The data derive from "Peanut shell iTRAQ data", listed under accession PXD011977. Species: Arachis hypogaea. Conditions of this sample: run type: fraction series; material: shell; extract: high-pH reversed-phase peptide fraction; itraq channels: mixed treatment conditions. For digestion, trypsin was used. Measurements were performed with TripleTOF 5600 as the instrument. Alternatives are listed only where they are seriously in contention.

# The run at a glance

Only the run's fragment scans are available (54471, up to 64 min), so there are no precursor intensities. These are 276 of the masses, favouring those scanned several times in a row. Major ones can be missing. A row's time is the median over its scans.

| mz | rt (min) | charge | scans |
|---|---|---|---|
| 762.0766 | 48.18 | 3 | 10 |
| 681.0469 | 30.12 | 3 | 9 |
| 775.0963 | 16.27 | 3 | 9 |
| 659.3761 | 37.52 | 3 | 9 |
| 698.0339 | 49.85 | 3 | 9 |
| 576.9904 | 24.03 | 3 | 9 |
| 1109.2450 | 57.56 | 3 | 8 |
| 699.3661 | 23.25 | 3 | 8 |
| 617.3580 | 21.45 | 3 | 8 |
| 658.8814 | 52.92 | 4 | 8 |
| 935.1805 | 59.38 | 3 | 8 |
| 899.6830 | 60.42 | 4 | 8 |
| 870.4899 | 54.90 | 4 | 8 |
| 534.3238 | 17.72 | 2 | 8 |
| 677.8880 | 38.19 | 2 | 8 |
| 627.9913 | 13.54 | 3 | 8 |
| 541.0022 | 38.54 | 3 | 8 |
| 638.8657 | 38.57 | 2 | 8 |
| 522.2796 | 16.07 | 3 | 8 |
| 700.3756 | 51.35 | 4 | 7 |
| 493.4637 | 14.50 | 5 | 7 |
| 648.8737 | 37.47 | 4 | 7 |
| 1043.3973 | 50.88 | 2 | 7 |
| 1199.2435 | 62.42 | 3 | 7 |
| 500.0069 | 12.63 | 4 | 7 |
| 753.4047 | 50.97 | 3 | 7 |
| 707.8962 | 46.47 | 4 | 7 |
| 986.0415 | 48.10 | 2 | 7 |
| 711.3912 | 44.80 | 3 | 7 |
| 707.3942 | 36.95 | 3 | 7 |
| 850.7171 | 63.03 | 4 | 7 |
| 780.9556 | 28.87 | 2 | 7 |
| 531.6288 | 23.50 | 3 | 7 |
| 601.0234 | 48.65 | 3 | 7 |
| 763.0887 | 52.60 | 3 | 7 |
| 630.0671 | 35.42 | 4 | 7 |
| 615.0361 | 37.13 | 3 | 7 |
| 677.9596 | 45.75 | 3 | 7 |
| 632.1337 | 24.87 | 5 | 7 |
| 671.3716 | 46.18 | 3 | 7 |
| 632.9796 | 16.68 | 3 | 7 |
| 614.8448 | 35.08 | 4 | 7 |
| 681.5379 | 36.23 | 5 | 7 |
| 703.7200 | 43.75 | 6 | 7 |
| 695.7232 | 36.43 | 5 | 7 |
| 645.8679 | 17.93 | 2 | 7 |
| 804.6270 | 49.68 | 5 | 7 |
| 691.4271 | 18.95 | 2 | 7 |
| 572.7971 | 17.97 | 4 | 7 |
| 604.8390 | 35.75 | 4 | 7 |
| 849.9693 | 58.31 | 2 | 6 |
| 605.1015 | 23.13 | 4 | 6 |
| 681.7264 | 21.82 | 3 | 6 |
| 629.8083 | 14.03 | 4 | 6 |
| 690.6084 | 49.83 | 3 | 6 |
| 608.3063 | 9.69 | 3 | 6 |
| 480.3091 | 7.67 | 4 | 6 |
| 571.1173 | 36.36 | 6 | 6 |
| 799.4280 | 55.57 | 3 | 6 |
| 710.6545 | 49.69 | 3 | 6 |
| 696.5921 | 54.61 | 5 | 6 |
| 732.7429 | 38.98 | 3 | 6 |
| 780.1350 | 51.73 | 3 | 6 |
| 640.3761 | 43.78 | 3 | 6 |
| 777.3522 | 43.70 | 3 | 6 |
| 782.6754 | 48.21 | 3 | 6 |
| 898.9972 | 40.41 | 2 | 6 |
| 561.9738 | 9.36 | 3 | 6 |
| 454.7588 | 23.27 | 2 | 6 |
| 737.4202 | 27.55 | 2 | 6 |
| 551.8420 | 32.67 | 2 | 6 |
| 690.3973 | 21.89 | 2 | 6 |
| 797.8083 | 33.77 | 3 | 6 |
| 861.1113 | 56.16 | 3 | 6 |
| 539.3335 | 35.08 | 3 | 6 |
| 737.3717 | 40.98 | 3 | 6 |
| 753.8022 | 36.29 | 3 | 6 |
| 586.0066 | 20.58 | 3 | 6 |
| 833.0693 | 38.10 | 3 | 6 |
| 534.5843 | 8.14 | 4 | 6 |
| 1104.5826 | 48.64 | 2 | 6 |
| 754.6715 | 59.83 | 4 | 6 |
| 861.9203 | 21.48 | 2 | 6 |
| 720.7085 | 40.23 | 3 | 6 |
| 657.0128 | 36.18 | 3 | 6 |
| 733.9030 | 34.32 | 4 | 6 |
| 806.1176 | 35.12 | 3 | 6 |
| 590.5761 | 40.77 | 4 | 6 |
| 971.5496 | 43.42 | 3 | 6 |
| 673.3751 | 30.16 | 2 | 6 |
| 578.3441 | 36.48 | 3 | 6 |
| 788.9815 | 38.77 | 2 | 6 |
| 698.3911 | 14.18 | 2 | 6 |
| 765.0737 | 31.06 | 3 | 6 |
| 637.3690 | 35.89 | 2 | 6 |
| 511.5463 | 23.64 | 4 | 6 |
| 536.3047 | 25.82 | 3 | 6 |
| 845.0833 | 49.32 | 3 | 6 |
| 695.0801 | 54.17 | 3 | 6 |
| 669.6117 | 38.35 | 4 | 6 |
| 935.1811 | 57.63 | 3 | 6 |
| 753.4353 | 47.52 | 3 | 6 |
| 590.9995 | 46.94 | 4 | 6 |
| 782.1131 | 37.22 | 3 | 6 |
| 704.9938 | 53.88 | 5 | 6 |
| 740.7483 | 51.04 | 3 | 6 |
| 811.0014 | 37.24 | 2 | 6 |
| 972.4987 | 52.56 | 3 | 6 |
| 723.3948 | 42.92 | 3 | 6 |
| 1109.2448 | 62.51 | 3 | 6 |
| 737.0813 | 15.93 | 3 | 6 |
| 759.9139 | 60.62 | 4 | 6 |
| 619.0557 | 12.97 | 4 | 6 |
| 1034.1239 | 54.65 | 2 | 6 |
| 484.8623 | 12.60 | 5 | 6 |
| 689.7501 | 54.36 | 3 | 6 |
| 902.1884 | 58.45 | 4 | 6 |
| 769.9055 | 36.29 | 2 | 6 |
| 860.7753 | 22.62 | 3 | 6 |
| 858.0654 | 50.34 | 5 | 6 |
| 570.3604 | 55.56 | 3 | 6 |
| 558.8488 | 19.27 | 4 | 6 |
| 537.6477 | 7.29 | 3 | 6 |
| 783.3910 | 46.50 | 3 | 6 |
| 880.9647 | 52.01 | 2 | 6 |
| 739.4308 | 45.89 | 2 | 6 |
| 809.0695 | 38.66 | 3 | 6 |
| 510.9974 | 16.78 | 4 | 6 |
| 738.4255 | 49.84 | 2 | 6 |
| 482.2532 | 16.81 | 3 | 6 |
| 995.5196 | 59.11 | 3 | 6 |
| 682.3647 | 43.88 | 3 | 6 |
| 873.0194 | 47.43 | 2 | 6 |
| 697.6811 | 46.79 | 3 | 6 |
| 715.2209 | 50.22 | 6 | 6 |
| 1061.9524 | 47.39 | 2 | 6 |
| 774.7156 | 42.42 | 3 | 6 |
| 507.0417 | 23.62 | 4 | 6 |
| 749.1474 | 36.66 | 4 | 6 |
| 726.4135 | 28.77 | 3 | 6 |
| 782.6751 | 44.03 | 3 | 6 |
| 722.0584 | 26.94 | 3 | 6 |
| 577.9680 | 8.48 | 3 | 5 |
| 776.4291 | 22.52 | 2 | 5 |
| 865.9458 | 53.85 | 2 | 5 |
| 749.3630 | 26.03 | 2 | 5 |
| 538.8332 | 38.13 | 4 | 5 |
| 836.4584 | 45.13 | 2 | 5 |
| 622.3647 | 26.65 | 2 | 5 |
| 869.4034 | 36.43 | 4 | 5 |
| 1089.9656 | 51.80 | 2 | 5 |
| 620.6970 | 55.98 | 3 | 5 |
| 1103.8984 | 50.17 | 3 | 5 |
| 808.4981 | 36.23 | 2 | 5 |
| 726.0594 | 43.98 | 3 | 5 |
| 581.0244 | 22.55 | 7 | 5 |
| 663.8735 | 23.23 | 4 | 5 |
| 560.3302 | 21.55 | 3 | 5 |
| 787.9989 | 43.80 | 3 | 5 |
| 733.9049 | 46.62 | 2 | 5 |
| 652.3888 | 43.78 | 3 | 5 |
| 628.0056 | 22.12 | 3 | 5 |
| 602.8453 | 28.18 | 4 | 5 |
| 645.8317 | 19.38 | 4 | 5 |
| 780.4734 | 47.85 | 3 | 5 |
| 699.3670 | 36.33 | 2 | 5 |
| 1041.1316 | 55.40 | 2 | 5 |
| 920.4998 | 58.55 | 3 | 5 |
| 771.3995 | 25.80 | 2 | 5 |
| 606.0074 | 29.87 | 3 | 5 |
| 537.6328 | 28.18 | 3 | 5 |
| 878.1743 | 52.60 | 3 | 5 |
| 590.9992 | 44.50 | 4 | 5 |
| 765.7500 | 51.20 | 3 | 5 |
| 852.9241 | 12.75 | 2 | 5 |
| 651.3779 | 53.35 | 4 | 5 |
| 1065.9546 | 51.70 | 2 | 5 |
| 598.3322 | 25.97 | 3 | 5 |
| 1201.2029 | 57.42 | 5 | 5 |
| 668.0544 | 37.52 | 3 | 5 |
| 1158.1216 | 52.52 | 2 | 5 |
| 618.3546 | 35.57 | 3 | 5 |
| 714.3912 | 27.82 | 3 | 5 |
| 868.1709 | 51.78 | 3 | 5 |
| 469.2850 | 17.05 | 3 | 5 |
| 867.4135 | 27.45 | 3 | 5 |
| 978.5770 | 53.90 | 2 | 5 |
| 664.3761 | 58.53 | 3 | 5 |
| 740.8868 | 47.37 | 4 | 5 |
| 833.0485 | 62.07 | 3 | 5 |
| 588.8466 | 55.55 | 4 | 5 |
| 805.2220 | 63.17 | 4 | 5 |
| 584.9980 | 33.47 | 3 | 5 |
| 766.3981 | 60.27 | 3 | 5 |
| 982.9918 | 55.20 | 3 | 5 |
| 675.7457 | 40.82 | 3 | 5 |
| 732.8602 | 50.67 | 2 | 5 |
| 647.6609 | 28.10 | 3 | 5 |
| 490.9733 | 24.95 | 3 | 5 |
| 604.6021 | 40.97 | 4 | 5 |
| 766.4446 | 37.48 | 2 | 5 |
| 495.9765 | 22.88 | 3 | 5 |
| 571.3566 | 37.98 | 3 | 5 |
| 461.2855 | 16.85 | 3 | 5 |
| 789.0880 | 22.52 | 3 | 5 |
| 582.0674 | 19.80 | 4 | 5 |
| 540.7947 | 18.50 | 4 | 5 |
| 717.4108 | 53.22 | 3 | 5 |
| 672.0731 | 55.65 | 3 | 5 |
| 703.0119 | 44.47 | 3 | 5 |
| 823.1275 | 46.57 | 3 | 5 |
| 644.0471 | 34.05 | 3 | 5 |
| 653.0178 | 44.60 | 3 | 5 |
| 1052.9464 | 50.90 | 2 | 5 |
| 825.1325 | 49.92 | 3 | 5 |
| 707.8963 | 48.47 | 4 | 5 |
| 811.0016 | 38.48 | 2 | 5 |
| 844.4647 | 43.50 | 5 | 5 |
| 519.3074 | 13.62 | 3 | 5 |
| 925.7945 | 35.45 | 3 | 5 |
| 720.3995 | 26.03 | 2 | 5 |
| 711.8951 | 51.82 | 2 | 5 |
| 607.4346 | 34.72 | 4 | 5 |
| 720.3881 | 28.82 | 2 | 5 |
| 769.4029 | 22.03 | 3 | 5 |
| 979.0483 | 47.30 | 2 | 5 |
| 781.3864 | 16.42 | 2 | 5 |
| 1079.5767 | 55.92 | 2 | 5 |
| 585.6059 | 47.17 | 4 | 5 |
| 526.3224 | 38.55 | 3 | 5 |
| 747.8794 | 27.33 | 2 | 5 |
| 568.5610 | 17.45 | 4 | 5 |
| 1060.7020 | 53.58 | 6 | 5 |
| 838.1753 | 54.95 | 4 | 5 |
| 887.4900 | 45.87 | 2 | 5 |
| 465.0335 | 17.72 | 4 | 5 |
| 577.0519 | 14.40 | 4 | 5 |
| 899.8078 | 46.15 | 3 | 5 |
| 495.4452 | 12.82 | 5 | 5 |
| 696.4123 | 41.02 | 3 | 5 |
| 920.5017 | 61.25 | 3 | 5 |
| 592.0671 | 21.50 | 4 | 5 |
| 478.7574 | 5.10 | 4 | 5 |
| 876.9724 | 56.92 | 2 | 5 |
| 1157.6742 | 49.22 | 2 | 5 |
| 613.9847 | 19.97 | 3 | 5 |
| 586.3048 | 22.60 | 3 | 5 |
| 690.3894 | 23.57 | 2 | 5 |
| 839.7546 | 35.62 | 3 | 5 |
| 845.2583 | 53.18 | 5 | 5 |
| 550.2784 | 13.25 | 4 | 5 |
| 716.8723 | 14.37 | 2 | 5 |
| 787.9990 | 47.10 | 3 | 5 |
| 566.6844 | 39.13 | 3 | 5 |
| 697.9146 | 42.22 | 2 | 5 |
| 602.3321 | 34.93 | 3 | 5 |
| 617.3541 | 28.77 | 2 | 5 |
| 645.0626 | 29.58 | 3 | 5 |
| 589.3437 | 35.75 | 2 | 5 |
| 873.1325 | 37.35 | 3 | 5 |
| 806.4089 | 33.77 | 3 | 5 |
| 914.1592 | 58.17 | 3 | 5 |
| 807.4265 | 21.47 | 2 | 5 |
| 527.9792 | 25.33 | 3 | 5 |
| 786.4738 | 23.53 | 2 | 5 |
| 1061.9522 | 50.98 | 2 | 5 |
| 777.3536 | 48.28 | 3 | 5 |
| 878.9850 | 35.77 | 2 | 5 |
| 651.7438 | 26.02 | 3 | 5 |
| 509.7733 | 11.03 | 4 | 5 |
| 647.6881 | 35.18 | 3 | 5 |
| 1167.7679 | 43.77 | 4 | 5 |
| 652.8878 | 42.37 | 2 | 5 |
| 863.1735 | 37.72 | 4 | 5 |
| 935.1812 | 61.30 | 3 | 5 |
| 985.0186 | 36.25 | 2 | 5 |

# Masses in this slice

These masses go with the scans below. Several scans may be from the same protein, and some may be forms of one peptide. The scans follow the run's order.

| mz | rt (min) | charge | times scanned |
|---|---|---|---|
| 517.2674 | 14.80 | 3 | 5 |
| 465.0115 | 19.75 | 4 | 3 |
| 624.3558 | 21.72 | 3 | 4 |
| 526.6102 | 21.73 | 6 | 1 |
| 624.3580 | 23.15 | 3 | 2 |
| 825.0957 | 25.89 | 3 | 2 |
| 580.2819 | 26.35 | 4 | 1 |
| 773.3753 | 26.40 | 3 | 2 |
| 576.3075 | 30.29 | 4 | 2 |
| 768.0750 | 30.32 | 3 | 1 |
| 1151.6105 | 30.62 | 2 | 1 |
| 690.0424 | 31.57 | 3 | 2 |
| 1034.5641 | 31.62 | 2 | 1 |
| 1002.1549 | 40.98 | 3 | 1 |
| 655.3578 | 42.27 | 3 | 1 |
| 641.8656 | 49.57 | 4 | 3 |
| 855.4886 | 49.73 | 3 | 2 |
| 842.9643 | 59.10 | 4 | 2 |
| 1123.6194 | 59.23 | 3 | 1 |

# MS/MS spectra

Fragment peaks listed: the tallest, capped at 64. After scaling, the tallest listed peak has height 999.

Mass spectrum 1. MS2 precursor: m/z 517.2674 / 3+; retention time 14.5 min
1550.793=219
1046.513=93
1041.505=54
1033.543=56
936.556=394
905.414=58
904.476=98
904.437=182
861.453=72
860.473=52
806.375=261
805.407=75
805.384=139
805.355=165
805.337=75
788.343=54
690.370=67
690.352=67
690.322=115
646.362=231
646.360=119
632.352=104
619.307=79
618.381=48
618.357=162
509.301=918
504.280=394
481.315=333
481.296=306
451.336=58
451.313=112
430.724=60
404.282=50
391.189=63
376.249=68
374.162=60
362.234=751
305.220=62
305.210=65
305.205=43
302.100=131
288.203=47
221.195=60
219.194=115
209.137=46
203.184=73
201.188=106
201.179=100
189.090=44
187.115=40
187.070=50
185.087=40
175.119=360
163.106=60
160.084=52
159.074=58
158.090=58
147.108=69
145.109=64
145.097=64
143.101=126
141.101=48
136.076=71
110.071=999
Assignments:
175.119 y1 +R
391.189 y3 +TD
504.280 y4 +L
619.307 y5 +D
690.352 y6 +A
805.355 y7 +D
904.437 y8 +V
1041.505 y9 +H
362.234 b1 +[+304.2054]-G
509.301 b2 +F
646.362 b3 +H
860.473 b5 +VD
430.724 b5++
1046.513 b7 +AD
158.090 y1-NH3
374.162 y3-NH3
788.343 y7-NH3
481.315 a2
618.357 a3
187.070 DA internal
302.100 DAD internal
110.071 Imm-H
305.210 cleaved tag
Rank 1: [+304.2054]-GFHVDADLTDR - high, 99%
From: threonine--tRNA ligase (Ahy_A05g025339, A0A445D857)

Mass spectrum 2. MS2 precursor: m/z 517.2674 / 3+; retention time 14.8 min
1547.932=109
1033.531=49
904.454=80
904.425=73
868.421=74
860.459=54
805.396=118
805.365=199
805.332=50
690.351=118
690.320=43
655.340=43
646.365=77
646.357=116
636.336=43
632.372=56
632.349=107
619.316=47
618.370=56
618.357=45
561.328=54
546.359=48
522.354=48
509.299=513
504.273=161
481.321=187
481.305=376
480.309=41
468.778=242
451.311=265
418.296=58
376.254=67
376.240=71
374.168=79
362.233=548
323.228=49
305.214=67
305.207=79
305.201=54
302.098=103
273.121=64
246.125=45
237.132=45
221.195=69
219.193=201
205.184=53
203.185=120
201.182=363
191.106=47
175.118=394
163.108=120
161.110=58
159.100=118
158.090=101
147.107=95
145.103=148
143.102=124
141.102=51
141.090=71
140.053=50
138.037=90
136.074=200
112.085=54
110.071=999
Same precursor as scan 1 and at about the same time. The peaks in common include scan 1's b3, b5, y1, y4, y5, y6, y7 and y8.
Assignments:
175.118 y1 +R
504.273 y4 +LTD
619.316 y5 +D
690.351 y6 +A
805.365 y7 +D
904.425 y8 +V
362.233 b1 +[+304.2054]-G
509.299 b2 +F
646.365 b3 +H
860.459 b5 +VD
158.090 y1-NH3
273.121 y2-NH3
374.168 y3-NH3
481.305 a2
618.370 a3
237.132 HV internal
302.098 DAD internal
110.071 Imm-H
112.085 Imm-R-NH3
305.214 cleaved tag
Rank 1: [+304.2054]-GFHVDADLTDR - high, 99%
From: threonine--tRNA ligase (Ahy_A05g025339, A0A445D857)

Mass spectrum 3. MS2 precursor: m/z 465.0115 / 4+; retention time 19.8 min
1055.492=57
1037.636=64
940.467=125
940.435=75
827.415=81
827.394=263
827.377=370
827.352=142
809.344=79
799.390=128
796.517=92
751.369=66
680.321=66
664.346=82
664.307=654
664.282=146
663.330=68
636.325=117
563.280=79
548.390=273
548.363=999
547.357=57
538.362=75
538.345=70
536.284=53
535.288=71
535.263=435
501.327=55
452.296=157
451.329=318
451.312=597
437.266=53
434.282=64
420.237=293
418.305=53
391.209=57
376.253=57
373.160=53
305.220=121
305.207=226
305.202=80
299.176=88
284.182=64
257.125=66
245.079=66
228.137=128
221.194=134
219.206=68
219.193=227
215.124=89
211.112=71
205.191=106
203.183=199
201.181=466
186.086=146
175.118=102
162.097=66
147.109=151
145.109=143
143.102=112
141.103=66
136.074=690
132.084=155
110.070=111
Assignments:
451.312 y1 +K[+304.2054]
548.363 y2 +P
420.237 b1 +[+304.2054]-D
535.263 b2 +D
664.307 b3 +E
827.377 b4 +Y
940.467 b5 +L
434.282 y1-NH3
809.344 b4-H2O
636.325 a3
186.086 NA internal
136.074 Imm-Y
Rank 1: [+304.2054]-DDEYLNAAIPK[+304.2054] - high, 99%
From: threonine--tRNA ligase (Ahy_A05g025339, A0A445D857)

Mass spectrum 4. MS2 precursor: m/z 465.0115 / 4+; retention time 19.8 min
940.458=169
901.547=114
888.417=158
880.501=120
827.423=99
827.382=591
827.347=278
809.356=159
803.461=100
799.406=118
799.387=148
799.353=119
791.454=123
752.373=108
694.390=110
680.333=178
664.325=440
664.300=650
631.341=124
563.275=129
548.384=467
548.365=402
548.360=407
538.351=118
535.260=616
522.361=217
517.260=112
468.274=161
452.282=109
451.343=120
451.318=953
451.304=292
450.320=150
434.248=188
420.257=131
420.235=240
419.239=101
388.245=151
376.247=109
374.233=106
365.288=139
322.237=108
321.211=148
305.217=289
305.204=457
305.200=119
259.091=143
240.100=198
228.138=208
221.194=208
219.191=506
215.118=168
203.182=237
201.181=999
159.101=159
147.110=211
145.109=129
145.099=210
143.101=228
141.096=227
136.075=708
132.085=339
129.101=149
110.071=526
The same precursor as scan 3 and at about the same time. Shared peaks include scan 3's b1, b2, b3, b4, b5, y1 and y2.
Assignments:
451.318 y1 +K[+304.2054]
548.365 y2 +P
420.235 b1 +[+304.2054]-D
535.260 b2 +D
664.300 b3 +E
827.382 b4 +Y
940.458 b5 +L
517.260 b2-H2O
809.356 b4-H2O
136.075 Imm-Y
Rank 1: [+304.2054]-DDEYLNAAIPK[+304.2054] - high, 99%
From: threonine--tRNA ligase (Ahy_A05g025339, A0A445D857)

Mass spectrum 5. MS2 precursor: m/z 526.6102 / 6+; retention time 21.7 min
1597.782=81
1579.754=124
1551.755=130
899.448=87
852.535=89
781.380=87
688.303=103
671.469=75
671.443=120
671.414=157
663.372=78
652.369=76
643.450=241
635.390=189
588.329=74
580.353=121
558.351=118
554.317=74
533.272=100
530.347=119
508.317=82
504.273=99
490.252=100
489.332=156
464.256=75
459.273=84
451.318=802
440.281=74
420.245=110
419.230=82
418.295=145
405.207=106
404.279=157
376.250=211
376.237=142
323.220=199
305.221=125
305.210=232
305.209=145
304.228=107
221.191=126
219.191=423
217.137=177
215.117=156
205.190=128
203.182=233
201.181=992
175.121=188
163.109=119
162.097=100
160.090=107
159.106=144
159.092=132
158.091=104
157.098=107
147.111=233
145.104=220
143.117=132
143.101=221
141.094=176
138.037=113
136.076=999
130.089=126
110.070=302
Assignments:
451.318 y1 +K[+304.2054]
580.353 y2 +E
852.535 b2 +[+304.2054]-K[+304.2054]D
490.252 b7+++
1597.782 b8 +E
533.272 b8+++
899.448 b10++ +AE
1579.754 b8-H2O
136.076 Imm-Y
305.210 cleaved tag
Rank 1: [+304.2054]-K[+304.2054]DDDRDDEAEYSPFLGIEK[+304.2054] - fairly high, 90%
From: Coatomer subunit gamma (Ahy_A03g016545, A0A445E3K4)

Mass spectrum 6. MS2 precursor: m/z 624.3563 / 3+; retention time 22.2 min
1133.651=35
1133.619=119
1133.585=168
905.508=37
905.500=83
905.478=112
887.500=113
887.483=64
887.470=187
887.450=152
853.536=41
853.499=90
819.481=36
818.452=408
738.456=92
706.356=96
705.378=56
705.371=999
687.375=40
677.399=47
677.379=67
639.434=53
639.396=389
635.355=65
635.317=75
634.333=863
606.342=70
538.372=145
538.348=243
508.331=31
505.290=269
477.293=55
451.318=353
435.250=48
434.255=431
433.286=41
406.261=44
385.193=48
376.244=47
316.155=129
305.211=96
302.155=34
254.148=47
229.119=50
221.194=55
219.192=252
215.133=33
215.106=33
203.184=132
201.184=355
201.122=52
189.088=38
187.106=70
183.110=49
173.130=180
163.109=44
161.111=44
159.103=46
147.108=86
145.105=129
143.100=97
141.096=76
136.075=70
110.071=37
Assignments:
451.318 y1 +K[+304.2054]
538.348 y2 +S
639.396 y3 +T
738.456 y4 +V
853.499 y5 +D
434.255 b1 +[+304.2054]-E
505.290 b2 +A
634.333 b3 +E
705.371 b4 +A
818.452 b5 +I
905.478 b6 +S
1133.585 b8 +LD
887.483 b6-H2O
406.261 a1
477.293 a2
606.342 a3
677.379 a4
183.110 IS-H2O internal
189.088 TS internal
201.122 IS internal
229.119 LD internal
305.211 cleaved tag
Rank 1: [+304.2054]-EAEAISLDVTSK[+304.2054] - high, 99%
From: Protein TIC110 (Ahy_B07g087254, A0A444YBK8)

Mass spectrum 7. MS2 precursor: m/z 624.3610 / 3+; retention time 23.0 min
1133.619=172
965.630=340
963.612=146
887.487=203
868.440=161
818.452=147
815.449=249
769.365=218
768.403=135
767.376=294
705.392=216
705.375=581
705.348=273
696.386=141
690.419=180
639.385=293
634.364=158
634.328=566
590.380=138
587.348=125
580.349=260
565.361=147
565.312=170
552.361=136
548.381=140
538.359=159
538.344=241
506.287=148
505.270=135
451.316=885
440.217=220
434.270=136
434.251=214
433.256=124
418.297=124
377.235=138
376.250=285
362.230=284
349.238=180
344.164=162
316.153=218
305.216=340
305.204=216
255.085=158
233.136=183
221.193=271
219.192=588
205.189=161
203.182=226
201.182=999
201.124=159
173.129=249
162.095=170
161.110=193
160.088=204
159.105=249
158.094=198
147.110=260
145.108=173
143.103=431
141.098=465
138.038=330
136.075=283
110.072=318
The same precursor as scan 6. Recurring here: scan 6's b1, b3, b4, b5, y1 and y2.
Assignments:
451.316 y1 +K[+304.2054]
538.344 y2 +S
434.251 b1 +[+304.2054]-E
634.328 b3 +AE
705.375 b4 +A
818.452 b5 +I
1133.619 b8 +SLD
887.487 b6-H2O
Rank 1: [+304.2054]-EAEAISLDVTSK[+304.2054] - high, 99%
From: Protein TIC110 (Ahy_B07g087254, A0A444YBK8)

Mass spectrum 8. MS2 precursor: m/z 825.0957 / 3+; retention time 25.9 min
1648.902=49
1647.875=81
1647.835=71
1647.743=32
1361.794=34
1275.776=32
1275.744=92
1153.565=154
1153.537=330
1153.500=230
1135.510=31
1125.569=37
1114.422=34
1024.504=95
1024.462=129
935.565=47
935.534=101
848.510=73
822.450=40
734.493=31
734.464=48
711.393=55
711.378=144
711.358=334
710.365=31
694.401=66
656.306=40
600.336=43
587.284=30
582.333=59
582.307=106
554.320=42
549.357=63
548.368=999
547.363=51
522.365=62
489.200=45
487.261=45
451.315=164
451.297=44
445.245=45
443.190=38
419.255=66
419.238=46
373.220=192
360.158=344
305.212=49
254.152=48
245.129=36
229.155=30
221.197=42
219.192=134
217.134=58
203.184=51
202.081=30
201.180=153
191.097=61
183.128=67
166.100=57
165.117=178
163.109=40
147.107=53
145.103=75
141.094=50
Assignments:
451.315 y1 +K[+304.2054]
548.368 y2 +P
734.464 y4 +SV
848.510 y5 +N
419.255 b1 +[+304.2054]-N
582.307 b2 +Y
711.358 b3 +E
1024.504 b6 +PSE
1153.537 b7 +E
1647.835 y12-H2O
1135.510 b7-H2O
554.320 a2
305.212 cleaved tag
Rank 1: [+304.2054]-NYEPSEEPFDINSVPK[+304.2054] - high, 99%
From: Coatomer subunit gamma (Ahy_A03g016545, A0A445E3K4)

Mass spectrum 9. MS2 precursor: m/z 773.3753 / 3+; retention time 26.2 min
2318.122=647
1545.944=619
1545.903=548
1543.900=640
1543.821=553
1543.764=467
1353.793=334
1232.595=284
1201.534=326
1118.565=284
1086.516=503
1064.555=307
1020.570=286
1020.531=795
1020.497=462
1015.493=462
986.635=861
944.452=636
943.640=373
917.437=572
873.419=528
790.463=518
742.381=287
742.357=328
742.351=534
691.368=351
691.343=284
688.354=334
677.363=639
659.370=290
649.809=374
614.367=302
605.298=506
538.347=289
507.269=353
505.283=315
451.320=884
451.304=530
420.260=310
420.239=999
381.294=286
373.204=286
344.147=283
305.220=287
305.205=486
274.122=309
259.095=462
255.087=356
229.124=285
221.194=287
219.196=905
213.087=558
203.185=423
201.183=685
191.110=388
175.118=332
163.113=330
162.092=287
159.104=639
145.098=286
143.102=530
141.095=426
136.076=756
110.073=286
Assignments:
175.118 y1 +R
605.298 y5
742.357 y6 +H
873.419 y7 +M
944.452 y8 +A
1015.493 y9 +A
1086.516 y10 +A
1201.534 y11 +D
649.809 y12++ +P
420.239 b1 +[+304.2054]-N[+0.9840]
507.269 b2 +S
790.463 b5 +IGI
1020.531 b7 +DD
1232.595 b9 +PD
229.124 y4-NH3++
659.370 b4-H2O
274.122 AAM internal
344.147 IDD internal
110.073 Imm-H
Rank 1: [+304.2054]-N[+0.9840]SIGIDDPDAAAMHMEIGR - high, 99%
From: Protein TIC110 (Ahy_B07g087254, A0A444YBK8)

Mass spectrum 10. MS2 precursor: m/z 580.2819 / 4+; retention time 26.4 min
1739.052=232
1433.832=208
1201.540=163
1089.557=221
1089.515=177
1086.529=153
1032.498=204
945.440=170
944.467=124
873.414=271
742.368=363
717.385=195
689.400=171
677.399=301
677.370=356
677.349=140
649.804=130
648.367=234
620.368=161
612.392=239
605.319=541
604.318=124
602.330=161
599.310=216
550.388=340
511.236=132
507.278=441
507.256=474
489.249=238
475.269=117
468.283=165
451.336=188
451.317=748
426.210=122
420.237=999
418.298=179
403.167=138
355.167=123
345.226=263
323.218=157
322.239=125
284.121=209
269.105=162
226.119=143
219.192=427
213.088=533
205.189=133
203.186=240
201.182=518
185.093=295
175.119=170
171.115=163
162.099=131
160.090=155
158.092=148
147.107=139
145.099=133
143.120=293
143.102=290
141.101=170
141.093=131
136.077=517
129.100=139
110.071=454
The same neutral mass as scan 9, at another charge and at about the same time. The peaks in common include that scan's b1, b2, y1, y6, y7, y10, y11 and y12++.
Assignments:
175.119 y1 +R
345.226 y3 +IG
605.319 y5 +ME
742.368 y6 +H
873.414 y7 +M
1086.529 y10 +AAA
1201.540 y11 +D
649.804 y12++ +P
420.237 b1 +[+304.2054]-N[+0.9840]
507.278 b2 +S
677.370 b4 +IG
158.092 y1-NH3
511.236 HMEI internal
110.071 Imm-H
Rank 1: [+304.2054]-N[+0.9840]SIGIDDPDAAAMHMEIGR - high, 99%
From: Protein TIC110 (Ahy_B07g087254, A0A444YBK8)

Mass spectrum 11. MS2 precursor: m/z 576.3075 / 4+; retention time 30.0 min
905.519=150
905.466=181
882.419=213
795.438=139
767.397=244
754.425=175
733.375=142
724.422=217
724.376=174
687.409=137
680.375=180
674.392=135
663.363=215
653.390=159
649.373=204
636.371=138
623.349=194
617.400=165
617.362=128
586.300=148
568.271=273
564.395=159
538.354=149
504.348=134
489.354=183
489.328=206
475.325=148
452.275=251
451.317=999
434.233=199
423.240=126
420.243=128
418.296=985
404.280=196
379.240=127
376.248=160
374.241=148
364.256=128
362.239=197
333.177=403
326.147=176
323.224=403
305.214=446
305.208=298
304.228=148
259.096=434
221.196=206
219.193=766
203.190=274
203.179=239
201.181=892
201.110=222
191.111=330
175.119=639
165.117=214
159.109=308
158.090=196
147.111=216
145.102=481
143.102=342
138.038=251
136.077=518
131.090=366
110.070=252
Assignments:
451.317 y1 +K[+304.2054]
538.354 y2 +S
653.390 y3 +D
724.422 y4 +A
418.296 b1 +[+304.2054]-L
489.328 b2 +A
617.400 b3 +Q
687.409 b4-NH3
305.214 cleaved tag
Rank 1: [+304.2054]-LAQSVTDGELEMADSK[+304.2054] - fairly high, 90%
From: Protein TIC110 (Ahy_B07g087254, A0A444YBK8)

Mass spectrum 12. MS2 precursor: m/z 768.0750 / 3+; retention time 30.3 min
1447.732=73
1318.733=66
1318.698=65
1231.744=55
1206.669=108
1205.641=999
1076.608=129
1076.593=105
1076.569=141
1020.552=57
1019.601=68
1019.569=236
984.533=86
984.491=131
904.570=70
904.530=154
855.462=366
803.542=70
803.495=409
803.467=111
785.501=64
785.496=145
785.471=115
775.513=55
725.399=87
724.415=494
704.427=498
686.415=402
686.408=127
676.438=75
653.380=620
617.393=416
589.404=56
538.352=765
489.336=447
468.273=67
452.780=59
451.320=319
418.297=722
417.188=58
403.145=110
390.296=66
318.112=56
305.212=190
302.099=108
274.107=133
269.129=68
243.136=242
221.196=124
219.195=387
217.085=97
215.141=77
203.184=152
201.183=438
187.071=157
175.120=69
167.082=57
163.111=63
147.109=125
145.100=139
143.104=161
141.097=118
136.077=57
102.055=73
Same neutral mass as scan 11, in a different charge state and at about the same time. The peaks in common include that scan's b1, b2, b3, y1, y2, y3 and y4.
Assignments:
451.320 y1 +K[+304.2054]
538.352 y2 +S
653.380 y3 +D
724.415 y4 +A
855.462 y5 +M
984.491 y6 +E
418.297 b1 +[+304.2054]-L
489.336 b2 +A
617.393 b3 +Q
704.427 b4 +S
803.495 b5 +V
1019.569 b7 +TD
1076.593 b8 +G
1205.641 b9 +E
1318.733 b10 +L
686.415 b4-H2O
589.404 a3
187.071 GE internal
215.141 EL-CO internal
217.085 TD internal
243.136 EL internal
274.107 TDG internal
302.099 DGE internal
318.112 MAD internal
403.145 TDGE internal
102.055 Imm-E
305.212 cleaved tag
Rank 1: [+304.2054]-LAQSVTDGELEMADSK[+304.2054] - high, 99%
From: Protein TIC110 (Ahy_B07g087254, A0A444YBK8)

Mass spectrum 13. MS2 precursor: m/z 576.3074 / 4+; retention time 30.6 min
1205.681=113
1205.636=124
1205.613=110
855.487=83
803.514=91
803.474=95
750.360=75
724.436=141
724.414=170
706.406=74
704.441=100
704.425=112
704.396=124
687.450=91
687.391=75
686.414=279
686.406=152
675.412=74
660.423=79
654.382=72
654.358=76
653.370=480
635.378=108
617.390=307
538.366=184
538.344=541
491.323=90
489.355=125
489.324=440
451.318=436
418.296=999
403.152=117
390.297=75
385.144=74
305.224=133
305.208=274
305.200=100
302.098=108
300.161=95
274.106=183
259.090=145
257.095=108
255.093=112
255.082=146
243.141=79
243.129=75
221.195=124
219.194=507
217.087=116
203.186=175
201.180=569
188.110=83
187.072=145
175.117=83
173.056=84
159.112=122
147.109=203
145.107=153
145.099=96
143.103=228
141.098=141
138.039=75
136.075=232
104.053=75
Same precursor as scan 11. The peaks in common include that scan's b1, b2, b3, y1, y2 and y4.
Assignments:
451.318 y1 +K[+304.2054]
538.344 y2 +S
653.370 y3 +D
724.414 y4 +A
750.360 y11++
418.296 b1 +[+304.2054]-L
489.324 b2 +A
617.390 b3 +Q
704.425 b4 +S
1205.636 b9
635.378 y3-H2O
706.406 y4-H2O
686.414 b4-H2O
687.391 b4-NH3
390.297 a1
302.098 DGE internal
104.053 Imm-M
Rank 1: [+304.2054]-LAQSVTDGELEMADSK[+304.2054] - high, 99%
From: Protein TIC110 (Ahy_B07g087254, A0A444YBK8)

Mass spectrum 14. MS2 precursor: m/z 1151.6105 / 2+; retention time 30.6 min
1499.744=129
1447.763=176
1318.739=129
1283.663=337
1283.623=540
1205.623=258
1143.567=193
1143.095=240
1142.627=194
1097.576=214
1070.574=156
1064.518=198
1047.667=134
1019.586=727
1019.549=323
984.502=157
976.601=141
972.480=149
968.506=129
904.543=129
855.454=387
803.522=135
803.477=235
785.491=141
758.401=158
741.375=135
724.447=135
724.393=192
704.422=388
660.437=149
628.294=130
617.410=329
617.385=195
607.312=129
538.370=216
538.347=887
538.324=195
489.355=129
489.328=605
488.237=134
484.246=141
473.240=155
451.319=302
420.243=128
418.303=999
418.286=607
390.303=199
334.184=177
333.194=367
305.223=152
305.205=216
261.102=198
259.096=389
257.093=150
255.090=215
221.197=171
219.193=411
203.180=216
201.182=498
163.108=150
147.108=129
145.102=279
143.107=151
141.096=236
Same neutral mass as scan 12, in a different charge state and at about the same time. The peaks in common include scan 12's b4, b7, b9, b10, y1, y2, y5 and y6.
Assignments:
451.319 y1 +K[+304.2054]
538.347 y2 +S
855.454 y5 +MAD
984.502 y6 +E
1097.576 y7 +L
1283.663 y9 +GE
1499.744 y11 +TD
418.303 b1 +[+304.2054]-L
489.328 b2 +A
617.385 b3 +Q
704.422 b4 +S
904.543 b6 +VT
1019.549 b7 +D
1205.623 b9 +GE
1318.739 b10 +L
1447.763 b11 +E
785.491 b5-H2O
390.303 a1
1143.095 prec-NH3++
Rank 1: [+304.2054]-LAQSVTDGELEMADSK[+304.2054] - high, 99%
From: Protein TIC110 (Ahy_B07g087254, A0A444YBK8)

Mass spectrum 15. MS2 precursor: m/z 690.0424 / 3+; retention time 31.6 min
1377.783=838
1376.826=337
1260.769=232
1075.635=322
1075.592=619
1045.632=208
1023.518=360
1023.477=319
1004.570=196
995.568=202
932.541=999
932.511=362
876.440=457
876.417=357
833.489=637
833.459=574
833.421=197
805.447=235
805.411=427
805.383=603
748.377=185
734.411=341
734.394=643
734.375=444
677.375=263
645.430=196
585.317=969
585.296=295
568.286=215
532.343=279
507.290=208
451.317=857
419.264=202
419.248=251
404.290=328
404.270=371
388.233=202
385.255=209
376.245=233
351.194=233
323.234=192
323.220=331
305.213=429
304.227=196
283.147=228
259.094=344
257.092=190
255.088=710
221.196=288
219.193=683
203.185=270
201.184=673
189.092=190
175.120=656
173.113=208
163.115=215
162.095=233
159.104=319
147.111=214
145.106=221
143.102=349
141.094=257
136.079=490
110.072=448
Assignments:
175.120 y1 +R
585.317 y5
748.377 y6 +Y
805.383 y7 +G
876.440 y8 +A
1023.518 y9 +F
677.375 b4
734.394 b5 +G
833.459 b6 +V
932.541 b7 +V
1045.632 b8 +I
568.286 y5-NH3
305.213 cleaved tag
Rank 1: [+304.2054]-VSADGVVIFAGYPGQQR - high, 99%
From: Pectin methylesterase (Ahy_B10g100822, A0A444WXS9)

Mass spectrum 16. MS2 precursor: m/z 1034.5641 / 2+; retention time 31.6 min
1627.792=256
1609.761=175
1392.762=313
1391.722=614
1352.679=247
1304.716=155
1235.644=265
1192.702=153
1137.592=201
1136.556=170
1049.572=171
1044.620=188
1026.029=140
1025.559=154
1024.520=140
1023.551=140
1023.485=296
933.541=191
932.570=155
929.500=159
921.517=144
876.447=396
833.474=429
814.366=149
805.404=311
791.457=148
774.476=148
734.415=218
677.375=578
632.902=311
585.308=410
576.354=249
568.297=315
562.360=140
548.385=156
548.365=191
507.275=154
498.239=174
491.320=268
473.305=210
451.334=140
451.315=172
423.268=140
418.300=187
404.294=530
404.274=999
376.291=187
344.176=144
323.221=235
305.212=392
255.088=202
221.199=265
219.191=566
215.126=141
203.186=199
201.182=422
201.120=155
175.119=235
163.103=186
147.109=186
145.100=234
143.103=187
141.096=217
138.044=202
The same neutral mass as scan 15, at another charge and at about the same time. Shared peaks include that scan's b4, b6, y1, y5 and y8.
Assignments:
175.119 y1 +R
585.308 y5
805.404 y7 +GY
876.447 y8 +A
1023.485 y9 +F
1235.644 y11 +VI
1391.722 y13 +GV
404.274 b1 +[+304.2054]-V
491.320 b2 +S
562.360 b3 +A
677.375 b4 +D
833.474 b6 +GV
1192.702 b9 +VIF
473.305 b2-H2O
376.291 a1
1025.559 prec-H2O++
1026.029 prec-NH3++
305.212 cleaved tag
Rank 1: [+304.2054]-VSADGVVIFAGYPGQQR - high, 99%
From: Pectin methylesterase (Ahy_B10g100822, A0A444WXS9)

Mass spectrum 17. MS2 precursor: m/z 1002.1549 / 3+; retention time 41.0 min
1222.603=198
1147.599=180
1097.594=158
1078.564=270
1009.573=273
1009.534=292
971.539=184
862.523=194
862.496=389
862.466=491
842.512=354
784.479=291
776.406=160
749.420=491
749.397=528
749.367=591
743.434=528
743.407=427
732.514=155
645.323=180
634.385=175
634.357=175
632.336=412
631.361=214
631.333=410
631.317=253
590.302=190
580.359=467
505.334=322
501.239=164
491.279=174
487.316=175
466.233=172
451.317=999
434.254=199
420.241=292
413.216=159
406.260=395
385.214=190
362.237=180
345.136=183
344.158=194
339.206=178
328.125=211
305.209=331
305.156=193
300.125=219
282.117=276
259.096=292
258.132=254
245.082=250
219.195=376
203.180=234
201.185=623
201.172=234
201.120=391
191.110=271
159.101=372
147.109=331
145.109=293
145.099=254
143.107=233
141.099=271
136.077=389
Assignments:
451.317 y1 +K[+304.2054]
580.359 y2 +E
743.434 y3 +Y
971.539 y5 +EV
406.260 b1 +[+304.2054]-T
505.334 b2 +V
749.397 b4 +ED
862.496 b5 +I
1009.534 b6 +F
487.316 b2-H2O
1078.564 b7-H2O
1222.603 b9-H2O
136.077 Imm-Y
Rank 1: [+304.2054]-TVEDIFSSGTGEFDEDEVYEK[+304.2054] - fairly high, 90%
From: Protein TIC110 (Ahy_B07g087254, A0A444YBK8)

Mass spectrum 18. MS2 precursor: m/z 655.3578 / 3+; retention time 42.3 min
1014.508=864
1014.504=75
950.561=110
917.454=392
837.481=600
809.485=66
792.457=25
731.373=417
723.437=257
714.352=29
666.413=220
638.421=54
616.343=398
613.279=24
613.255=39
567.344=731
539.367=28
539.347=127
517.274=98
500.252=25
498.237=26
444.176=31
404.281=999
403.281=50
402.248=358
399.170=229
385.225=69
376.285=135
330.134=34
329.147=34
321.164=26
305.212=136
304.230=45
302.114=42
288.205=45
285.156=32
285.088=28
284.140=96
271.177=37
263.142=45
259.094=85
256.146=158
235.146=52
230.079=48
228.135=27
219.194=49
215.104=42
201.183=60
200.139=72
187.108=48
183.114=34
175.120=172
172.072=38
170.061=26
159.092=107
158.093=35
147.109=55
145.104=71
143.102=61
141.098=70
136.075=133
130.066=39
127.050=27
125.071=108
Assignments:
175.120 y1 +R
288.205 y2 +I
402.248 y3 +N
517.274 y4 +D
616.343 y5 +V
731.373 y6 +D
917.454 y7 +W
1014.504 y8 +P
404.281 b1 +[+304.2054]-V
567.344 b2 +Y
666.413 b3 +V
723.437 b4 +G
837.481 b5 +N
950.561 b6 +L
158.093 y1-NH3
271.177 y2-NH3
385.225 y3-NH3
500.252 y4-NH3
714.352 y6-NH3
376.285 a1
539.347 a2
638.421 a3
809.485 a5
172.072 GN internal
187.108 DV-CO internal
200.139 NL-CO internal
215.104 DV internal
228.135 NL internal
230.079 DN internal
235.146 YV-CO internal
256.146 PW-CO internal
263.142 YV internal
284.140 PW internal
285.156 GNL internal
302.114 WD internal
329.147 VDN internal
399.170 PWD internal
444.176 DVDN internal
498.237 PWDV internal
136.075 Imm-Y
159.092 Imm-W
305.212 cleaved tag
Rank 1: [+304.2054]-VYVGNLPWDVDNIR - high, 99%
From: RRM domain-containing protein (Ahy_B01g054087, A0A445AT93)

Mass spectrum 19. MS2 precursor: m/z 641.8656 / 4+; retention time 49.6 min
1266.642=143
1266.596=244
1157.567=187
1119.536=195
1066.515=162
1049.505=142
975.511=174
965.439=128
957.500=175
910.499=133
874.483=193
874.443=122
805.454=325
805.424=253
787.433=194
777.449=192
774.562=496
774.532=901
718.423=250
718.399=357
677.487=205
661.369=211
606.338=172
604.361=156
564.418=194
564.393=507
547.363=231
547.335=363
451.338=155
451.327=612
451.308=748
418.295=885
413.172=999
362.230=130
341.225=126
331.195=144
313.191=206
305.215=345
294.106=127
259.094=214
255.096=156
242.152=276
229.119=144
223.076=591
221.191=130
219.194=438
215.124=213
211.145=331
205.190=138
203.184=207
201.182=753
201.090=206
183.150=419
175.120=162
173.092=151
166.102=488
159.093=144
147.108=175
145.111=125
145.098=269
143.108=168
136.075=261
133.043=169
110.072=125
Assignments:
451.327 y1 +K[+304.2054]
564.393 y2 +L
677.487 y3 +L
774.532 y4 +P
418.295 b1 +[+304.2054]-L
547.335 b2 +E
604.361 b3 +G
661.369 b4 +G
718.399 b5 +G
805.424 b6 +S
1066.515 b8 +C[+57.0215]T
1266.596 b10 +AE
547.363 y2-NH3
787.433 b6-H2O
1119.536 b9-H2O
133.043 Imm-C(cam)
Rank 1: [+304.2054]-LEGGGSC[+57.0215]TAEVLQALPLLK[+304.2054] - high, 99%
From: Pectin methylesterase (Ahy_B10g100822, A0A444WXS9)

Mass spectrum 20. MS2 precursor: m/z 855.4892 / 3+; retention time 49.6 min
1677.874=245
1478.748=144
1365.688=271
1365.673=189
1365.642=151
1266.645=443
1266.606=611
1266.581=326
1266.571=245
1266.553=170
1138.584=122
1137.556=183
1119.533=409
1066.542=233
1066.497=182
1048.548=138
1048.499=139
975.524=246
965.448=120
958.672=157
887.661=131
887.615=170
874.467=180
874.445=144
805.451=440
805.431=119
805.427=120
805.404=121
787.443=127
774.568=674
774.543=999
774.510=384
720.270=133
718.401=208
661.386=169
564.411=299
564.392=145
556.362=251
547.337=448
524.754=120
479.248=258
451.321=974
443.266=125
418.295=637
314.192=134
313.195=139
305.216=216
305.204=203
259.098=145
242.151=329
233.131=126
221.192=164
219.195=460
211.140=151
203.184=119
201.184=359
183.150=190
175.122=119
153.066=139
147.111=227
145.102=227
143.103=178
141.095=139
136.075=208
The same neutral mass as scan 19, at another charge and at about the same time. Recurring here: scan 19's b1, b2, b5, b6, b8, b10, y1 and y4.
Assignments:
451.321 y1 +K[+304.2054]
564.411 y2 +L
774.543 y4 +PL
887.615 y5 +L
958.672 y6 +A
418.295 b1 +[+304.2054]-L
547.337 b2 +E
661.386 b4 +GG
718.401 b5 +G
805.431 b6 +S
965.448 b7 +C[+57.0215]
1066.497 b8 +T
1137.556 b9 +A
1266.606 b10 +E
1365.673 b11 +V
1478.748 b12 +L
1677.874 b14 +QA
1048.499 b8-H2O
1119.533 b9-H2O
305.216 cleaved tag
Rank 1: [+304.2054]-LEGGGSC[+57.0215]TAEVLQALPLLK[+304.2054] - high, 99%
From: Pectin methylesterase (Ahy_B10g100822, A0A444WXS9)

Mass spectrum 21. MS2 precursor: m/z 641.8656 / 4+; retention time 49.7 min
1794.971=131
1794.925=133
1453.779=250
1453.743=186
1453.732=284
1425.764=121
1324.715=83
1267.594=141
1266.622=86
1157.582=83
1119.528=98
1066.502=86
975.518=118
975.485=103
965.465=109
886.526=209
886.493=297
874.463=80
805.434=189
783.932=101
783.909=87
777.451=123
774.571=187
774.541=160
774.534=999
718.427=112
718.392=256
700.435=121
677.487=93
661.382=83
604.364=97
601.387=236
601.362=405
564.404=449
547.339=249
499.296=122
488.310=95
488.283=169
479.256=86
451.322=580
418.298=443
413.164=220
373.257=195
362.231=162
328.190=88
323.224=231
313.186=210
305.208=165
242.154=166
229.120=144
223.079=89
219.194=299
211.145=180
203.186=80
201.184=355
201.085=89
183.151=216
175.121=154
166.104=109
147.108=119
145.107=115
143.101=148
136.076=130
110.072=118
The same precursor as scan 19 and at about the same time. Shared peaks include that scan's b4, b5, b6, b8, y1, y2, y3 and y4.
Assignments:
451.322 y1 +K[+304.2054]
564.404 y2 +L
677.487 y3 +L
774.541 y4 +P
418.298 b1 +[+304.2054]-L
547.339 b2 +E
604.364 b3 +G
661.382 b4 +G
718.392 b5 +G
805.434 b6 +S
965.465 b7 +C[+57.0215]
1066.502 b8 +T
1119.528 b9-H2O
313.186 LQA internal
Rank 1: [+304.2054]-LEGGGSC[+57.0215]TAEVLQALPLLK[+304.2054] - high, 99%
From: Pectin methylesterase (Ahy_B10g100822, A0A444WXS9)

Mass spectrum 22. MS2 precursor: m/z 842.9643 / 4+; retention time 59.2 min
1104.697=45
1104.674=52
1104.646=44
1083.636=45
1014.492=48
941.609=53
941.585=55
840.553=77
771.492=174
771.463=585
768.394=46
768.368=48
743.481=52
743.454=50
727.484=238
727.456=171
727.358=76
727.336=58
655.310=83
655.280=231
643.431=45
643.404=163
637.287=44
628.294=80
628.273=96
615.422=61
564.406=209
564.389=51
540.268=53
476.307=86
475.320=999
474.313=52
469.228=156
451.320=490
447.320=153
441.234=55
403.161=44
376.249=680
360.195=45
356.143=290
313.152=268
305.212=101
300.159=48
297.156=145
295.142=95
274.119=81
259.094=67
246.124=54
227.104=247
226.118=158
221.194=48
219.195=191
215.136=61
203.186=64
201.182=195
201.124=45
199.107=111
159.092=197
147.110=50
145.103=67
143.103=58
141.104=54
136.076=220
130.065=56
Assignments:
451.320 y1 +K[+304.2054]
564.406 y2 +L
727.456 y3 +Y
840.553 y4 +I
941.609 y5 +T
1104.674 y6 +Y
376.249 b1 +[+304.2054]-A
475.320 b2 +V
643.404 b4 +PA
771.463 b5 +Q
447.320 a2
199.107 PE-CO internal
226.118 QP internal
227.104 PE internal
246.124 SW-CO internal
259.094 EE internal
274.119 SW internal
295.142 PQS-H2O internal
297.156 PAQ internal
300.159 LAD internal
313.152 PQS internal
356.143 PEE internal
403.161 SWE internal
469.228 PEEL internal
540.268 PEELA internal
628.273 PQSWE internal
136.076 Imm-Y
159.092 Imm-W
305.212 cleaved tag
Rank 1: [+304.2054]-AVPAQPQSWEVPEELADLYTIYLK[+304.2054] - fairly high, 90%
From: Protein TIC110 (Ahy_B07g087254, A0A444YBK8)

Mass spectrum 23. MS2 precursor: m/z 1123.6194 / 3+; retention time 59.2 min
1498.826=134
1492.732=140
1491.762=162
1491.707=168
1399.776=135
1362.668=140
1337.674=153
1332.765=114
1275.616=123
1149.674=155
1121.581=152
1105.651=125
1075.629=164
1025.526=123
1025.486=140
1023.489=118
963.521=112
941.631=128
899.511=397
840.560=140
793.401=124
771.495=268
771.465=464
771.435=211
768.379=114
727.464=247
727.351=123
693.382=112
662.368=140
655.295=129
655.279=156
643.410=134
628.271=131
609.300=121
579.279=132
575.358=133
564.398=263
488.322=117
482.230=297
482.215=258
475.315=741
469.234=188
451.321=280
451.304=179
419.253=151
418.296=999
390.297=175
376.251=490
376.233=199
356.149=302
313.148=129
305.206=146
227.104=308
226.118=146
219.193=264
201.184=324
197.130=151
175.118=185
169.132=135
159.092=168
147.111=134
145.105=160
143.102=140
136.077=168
Same neutral mass as scan 22, at another charge and at about the same time. Shared peaks include scan 22's b1, b2, b4, b5, y1, y2, y3 and y4.
Assignments:
451.321 y1 +K[+304.2054]
564.398 y2 +L
727.464 y3 +Y
840.560 y4 +I
1332.765 y8
376.251 b1 +[+304.2054]-A
475.315 b2 +V
643.410 b4 +PA
771.465 b5 +Q
313.148 PQS internal
609.300 PAQPQS internal
628.271 PQSWE internal
655.295 PEELAD internal
136.077 Imm-Y
159.092 Imm-W
Rank 1: [+304.2054]-AVPAQPQSWEVPEELADLYTIYLK[+304.2054] - fairly high, 90%
From: Protein TIC110 (Ahy_B07g087254, A0A444YBK8)

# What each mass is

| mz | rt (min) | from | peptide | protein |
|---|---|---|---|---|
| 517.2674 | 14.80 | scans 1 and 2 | [+304.2054]-GFHVDADLTDR | threonine--tRNA ligase (A0A445D857) |
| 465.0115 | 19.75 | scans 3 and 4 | [+304.2054]-DDEYLNAAIPK[+304.2054] | threonine--tRNA ligase (A0A445D857) |
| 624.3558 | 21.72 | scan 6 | [+304.2054]-EAEAISLDVTSK[+304.2054] | Protein TIC110 (A0A444YBK8) |
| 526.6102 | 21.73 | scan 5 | [+304.2054]-K[+304.2054]DDDRDDEAEYSPFLGIEK[+304.2054] | Coatomer subunit gamma (A0A445E3K4) |
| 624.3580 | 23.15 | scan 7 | [+304.2054]-EAEAISLDVTSK[+304.2054] | Protein TIC110 (A0A444YBK8) |
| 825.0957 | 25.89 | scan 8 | [+304.2054]-NYEPSEEPFDINSVPK[+304.2054] | Coatomer subunit gamma (A0A445E3K4) |
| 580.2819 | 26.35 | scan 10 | [+304.2054]-N[+0.9840]SIGIDDPDAAAMHMEIGR | Protein TIC110 (A0A444YBK8) |
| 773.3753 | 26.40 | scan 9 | [+304.2054]-N[+0.9840]SIGIDDPDAAAMHMEIGR | Protein TIC110 (A0A444YBK8) |
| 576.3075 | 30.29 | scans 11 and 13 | [+304.2054]-LAQSVTDGELEMADSK[+304.2054] | Protein TIC110 (A0A444YBK8) |
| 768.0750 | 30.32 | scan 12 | [+304.2054]-LAQSVTDGELEMADSK[+304.2054] | Protein TIC110 (A0A444YBK8) |
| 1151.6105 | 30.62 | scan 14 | [+304.2054]-LAQSVTDGELEMADSK[+304.2054] | Protein TIC110 (A0A444YBK8) |
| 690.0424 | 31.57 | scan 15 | [+304.2054]-VSADGVVIFAGYPGQQR | Pectin methylesterase (A0A444WXS9) |
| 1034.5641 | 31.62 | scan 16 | [+304.2054]-VSADGVVIFAGYPGQQR | Pectin methylesterase (A0A444WXS9) |
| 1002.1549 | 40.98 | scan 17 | [+304.2054]-TVEDIFSSGTGEFDEDEVYEK[+304.2054] | Protein TIC110 (A0A444YBK8) |
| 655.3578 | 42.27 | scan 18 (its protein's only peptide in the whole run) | [+304.2054]-VYVGNLPWDVDNIR | RRM domain-containing protein (A0A445AT93) (rests on one peptide) |
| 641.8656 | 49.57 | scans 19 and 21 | [+304.2054]-LEGGGSC[+57.0215]TAEVLQALPLLK[+304.2054] | Pectin methylesterase (A0A444WXS9) |
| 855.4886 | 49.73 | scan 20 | [+304.2054]-LEGGGSC[+57.0215]TAEVLQALPLLK[+304.2054] | Pectin methylesterase (A0A444WXS9) |
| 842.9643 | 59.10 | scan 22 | [+304.2054]-AVPAQPQSWEVPEELADLYTIYLK[+304.2054] | Protein TIC110 (A0A444YBK8) |
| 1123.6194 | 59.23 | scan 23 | [+304.2054]-AVPAQPQSWEVPEELADLYTIYLK[+304.2054] | Protein TIC110 (A0A444YBK8) |

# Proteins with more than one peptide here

- Scans 1, 2, 3 and 4: 2 peptides of threonine--tRNA ligase (Ahy_A05g025339, A0A445D857). These scans cover residues 42-52 and 644-654 of its 714 residues.
- Scans 5 and 8: 2 peptides of Coatomer subunit gamma (Ahy_A03g016545, A0A445E3K4). These scans cover residues 8-26 and 574-589 of its 1768 residues.
- Scans 6, 7, 9, 10, 11, 12, 13, 14, 17, 22 and 23: 5 peptides of Protein TIC110 (Ahy_B07g087254, A0A444YBK8). These scans cover residues 209-227, 449-460, 466-481, 859-879 and 935-958 of its 1002 residues.
- Scans 15, 16, 19, 20 and 21: 2 peptides of Pectin methylesterase (Ahy_B10g100822, A0A444WXS9). These scans cover residues 66-84 and 183-199 of its 261 residues.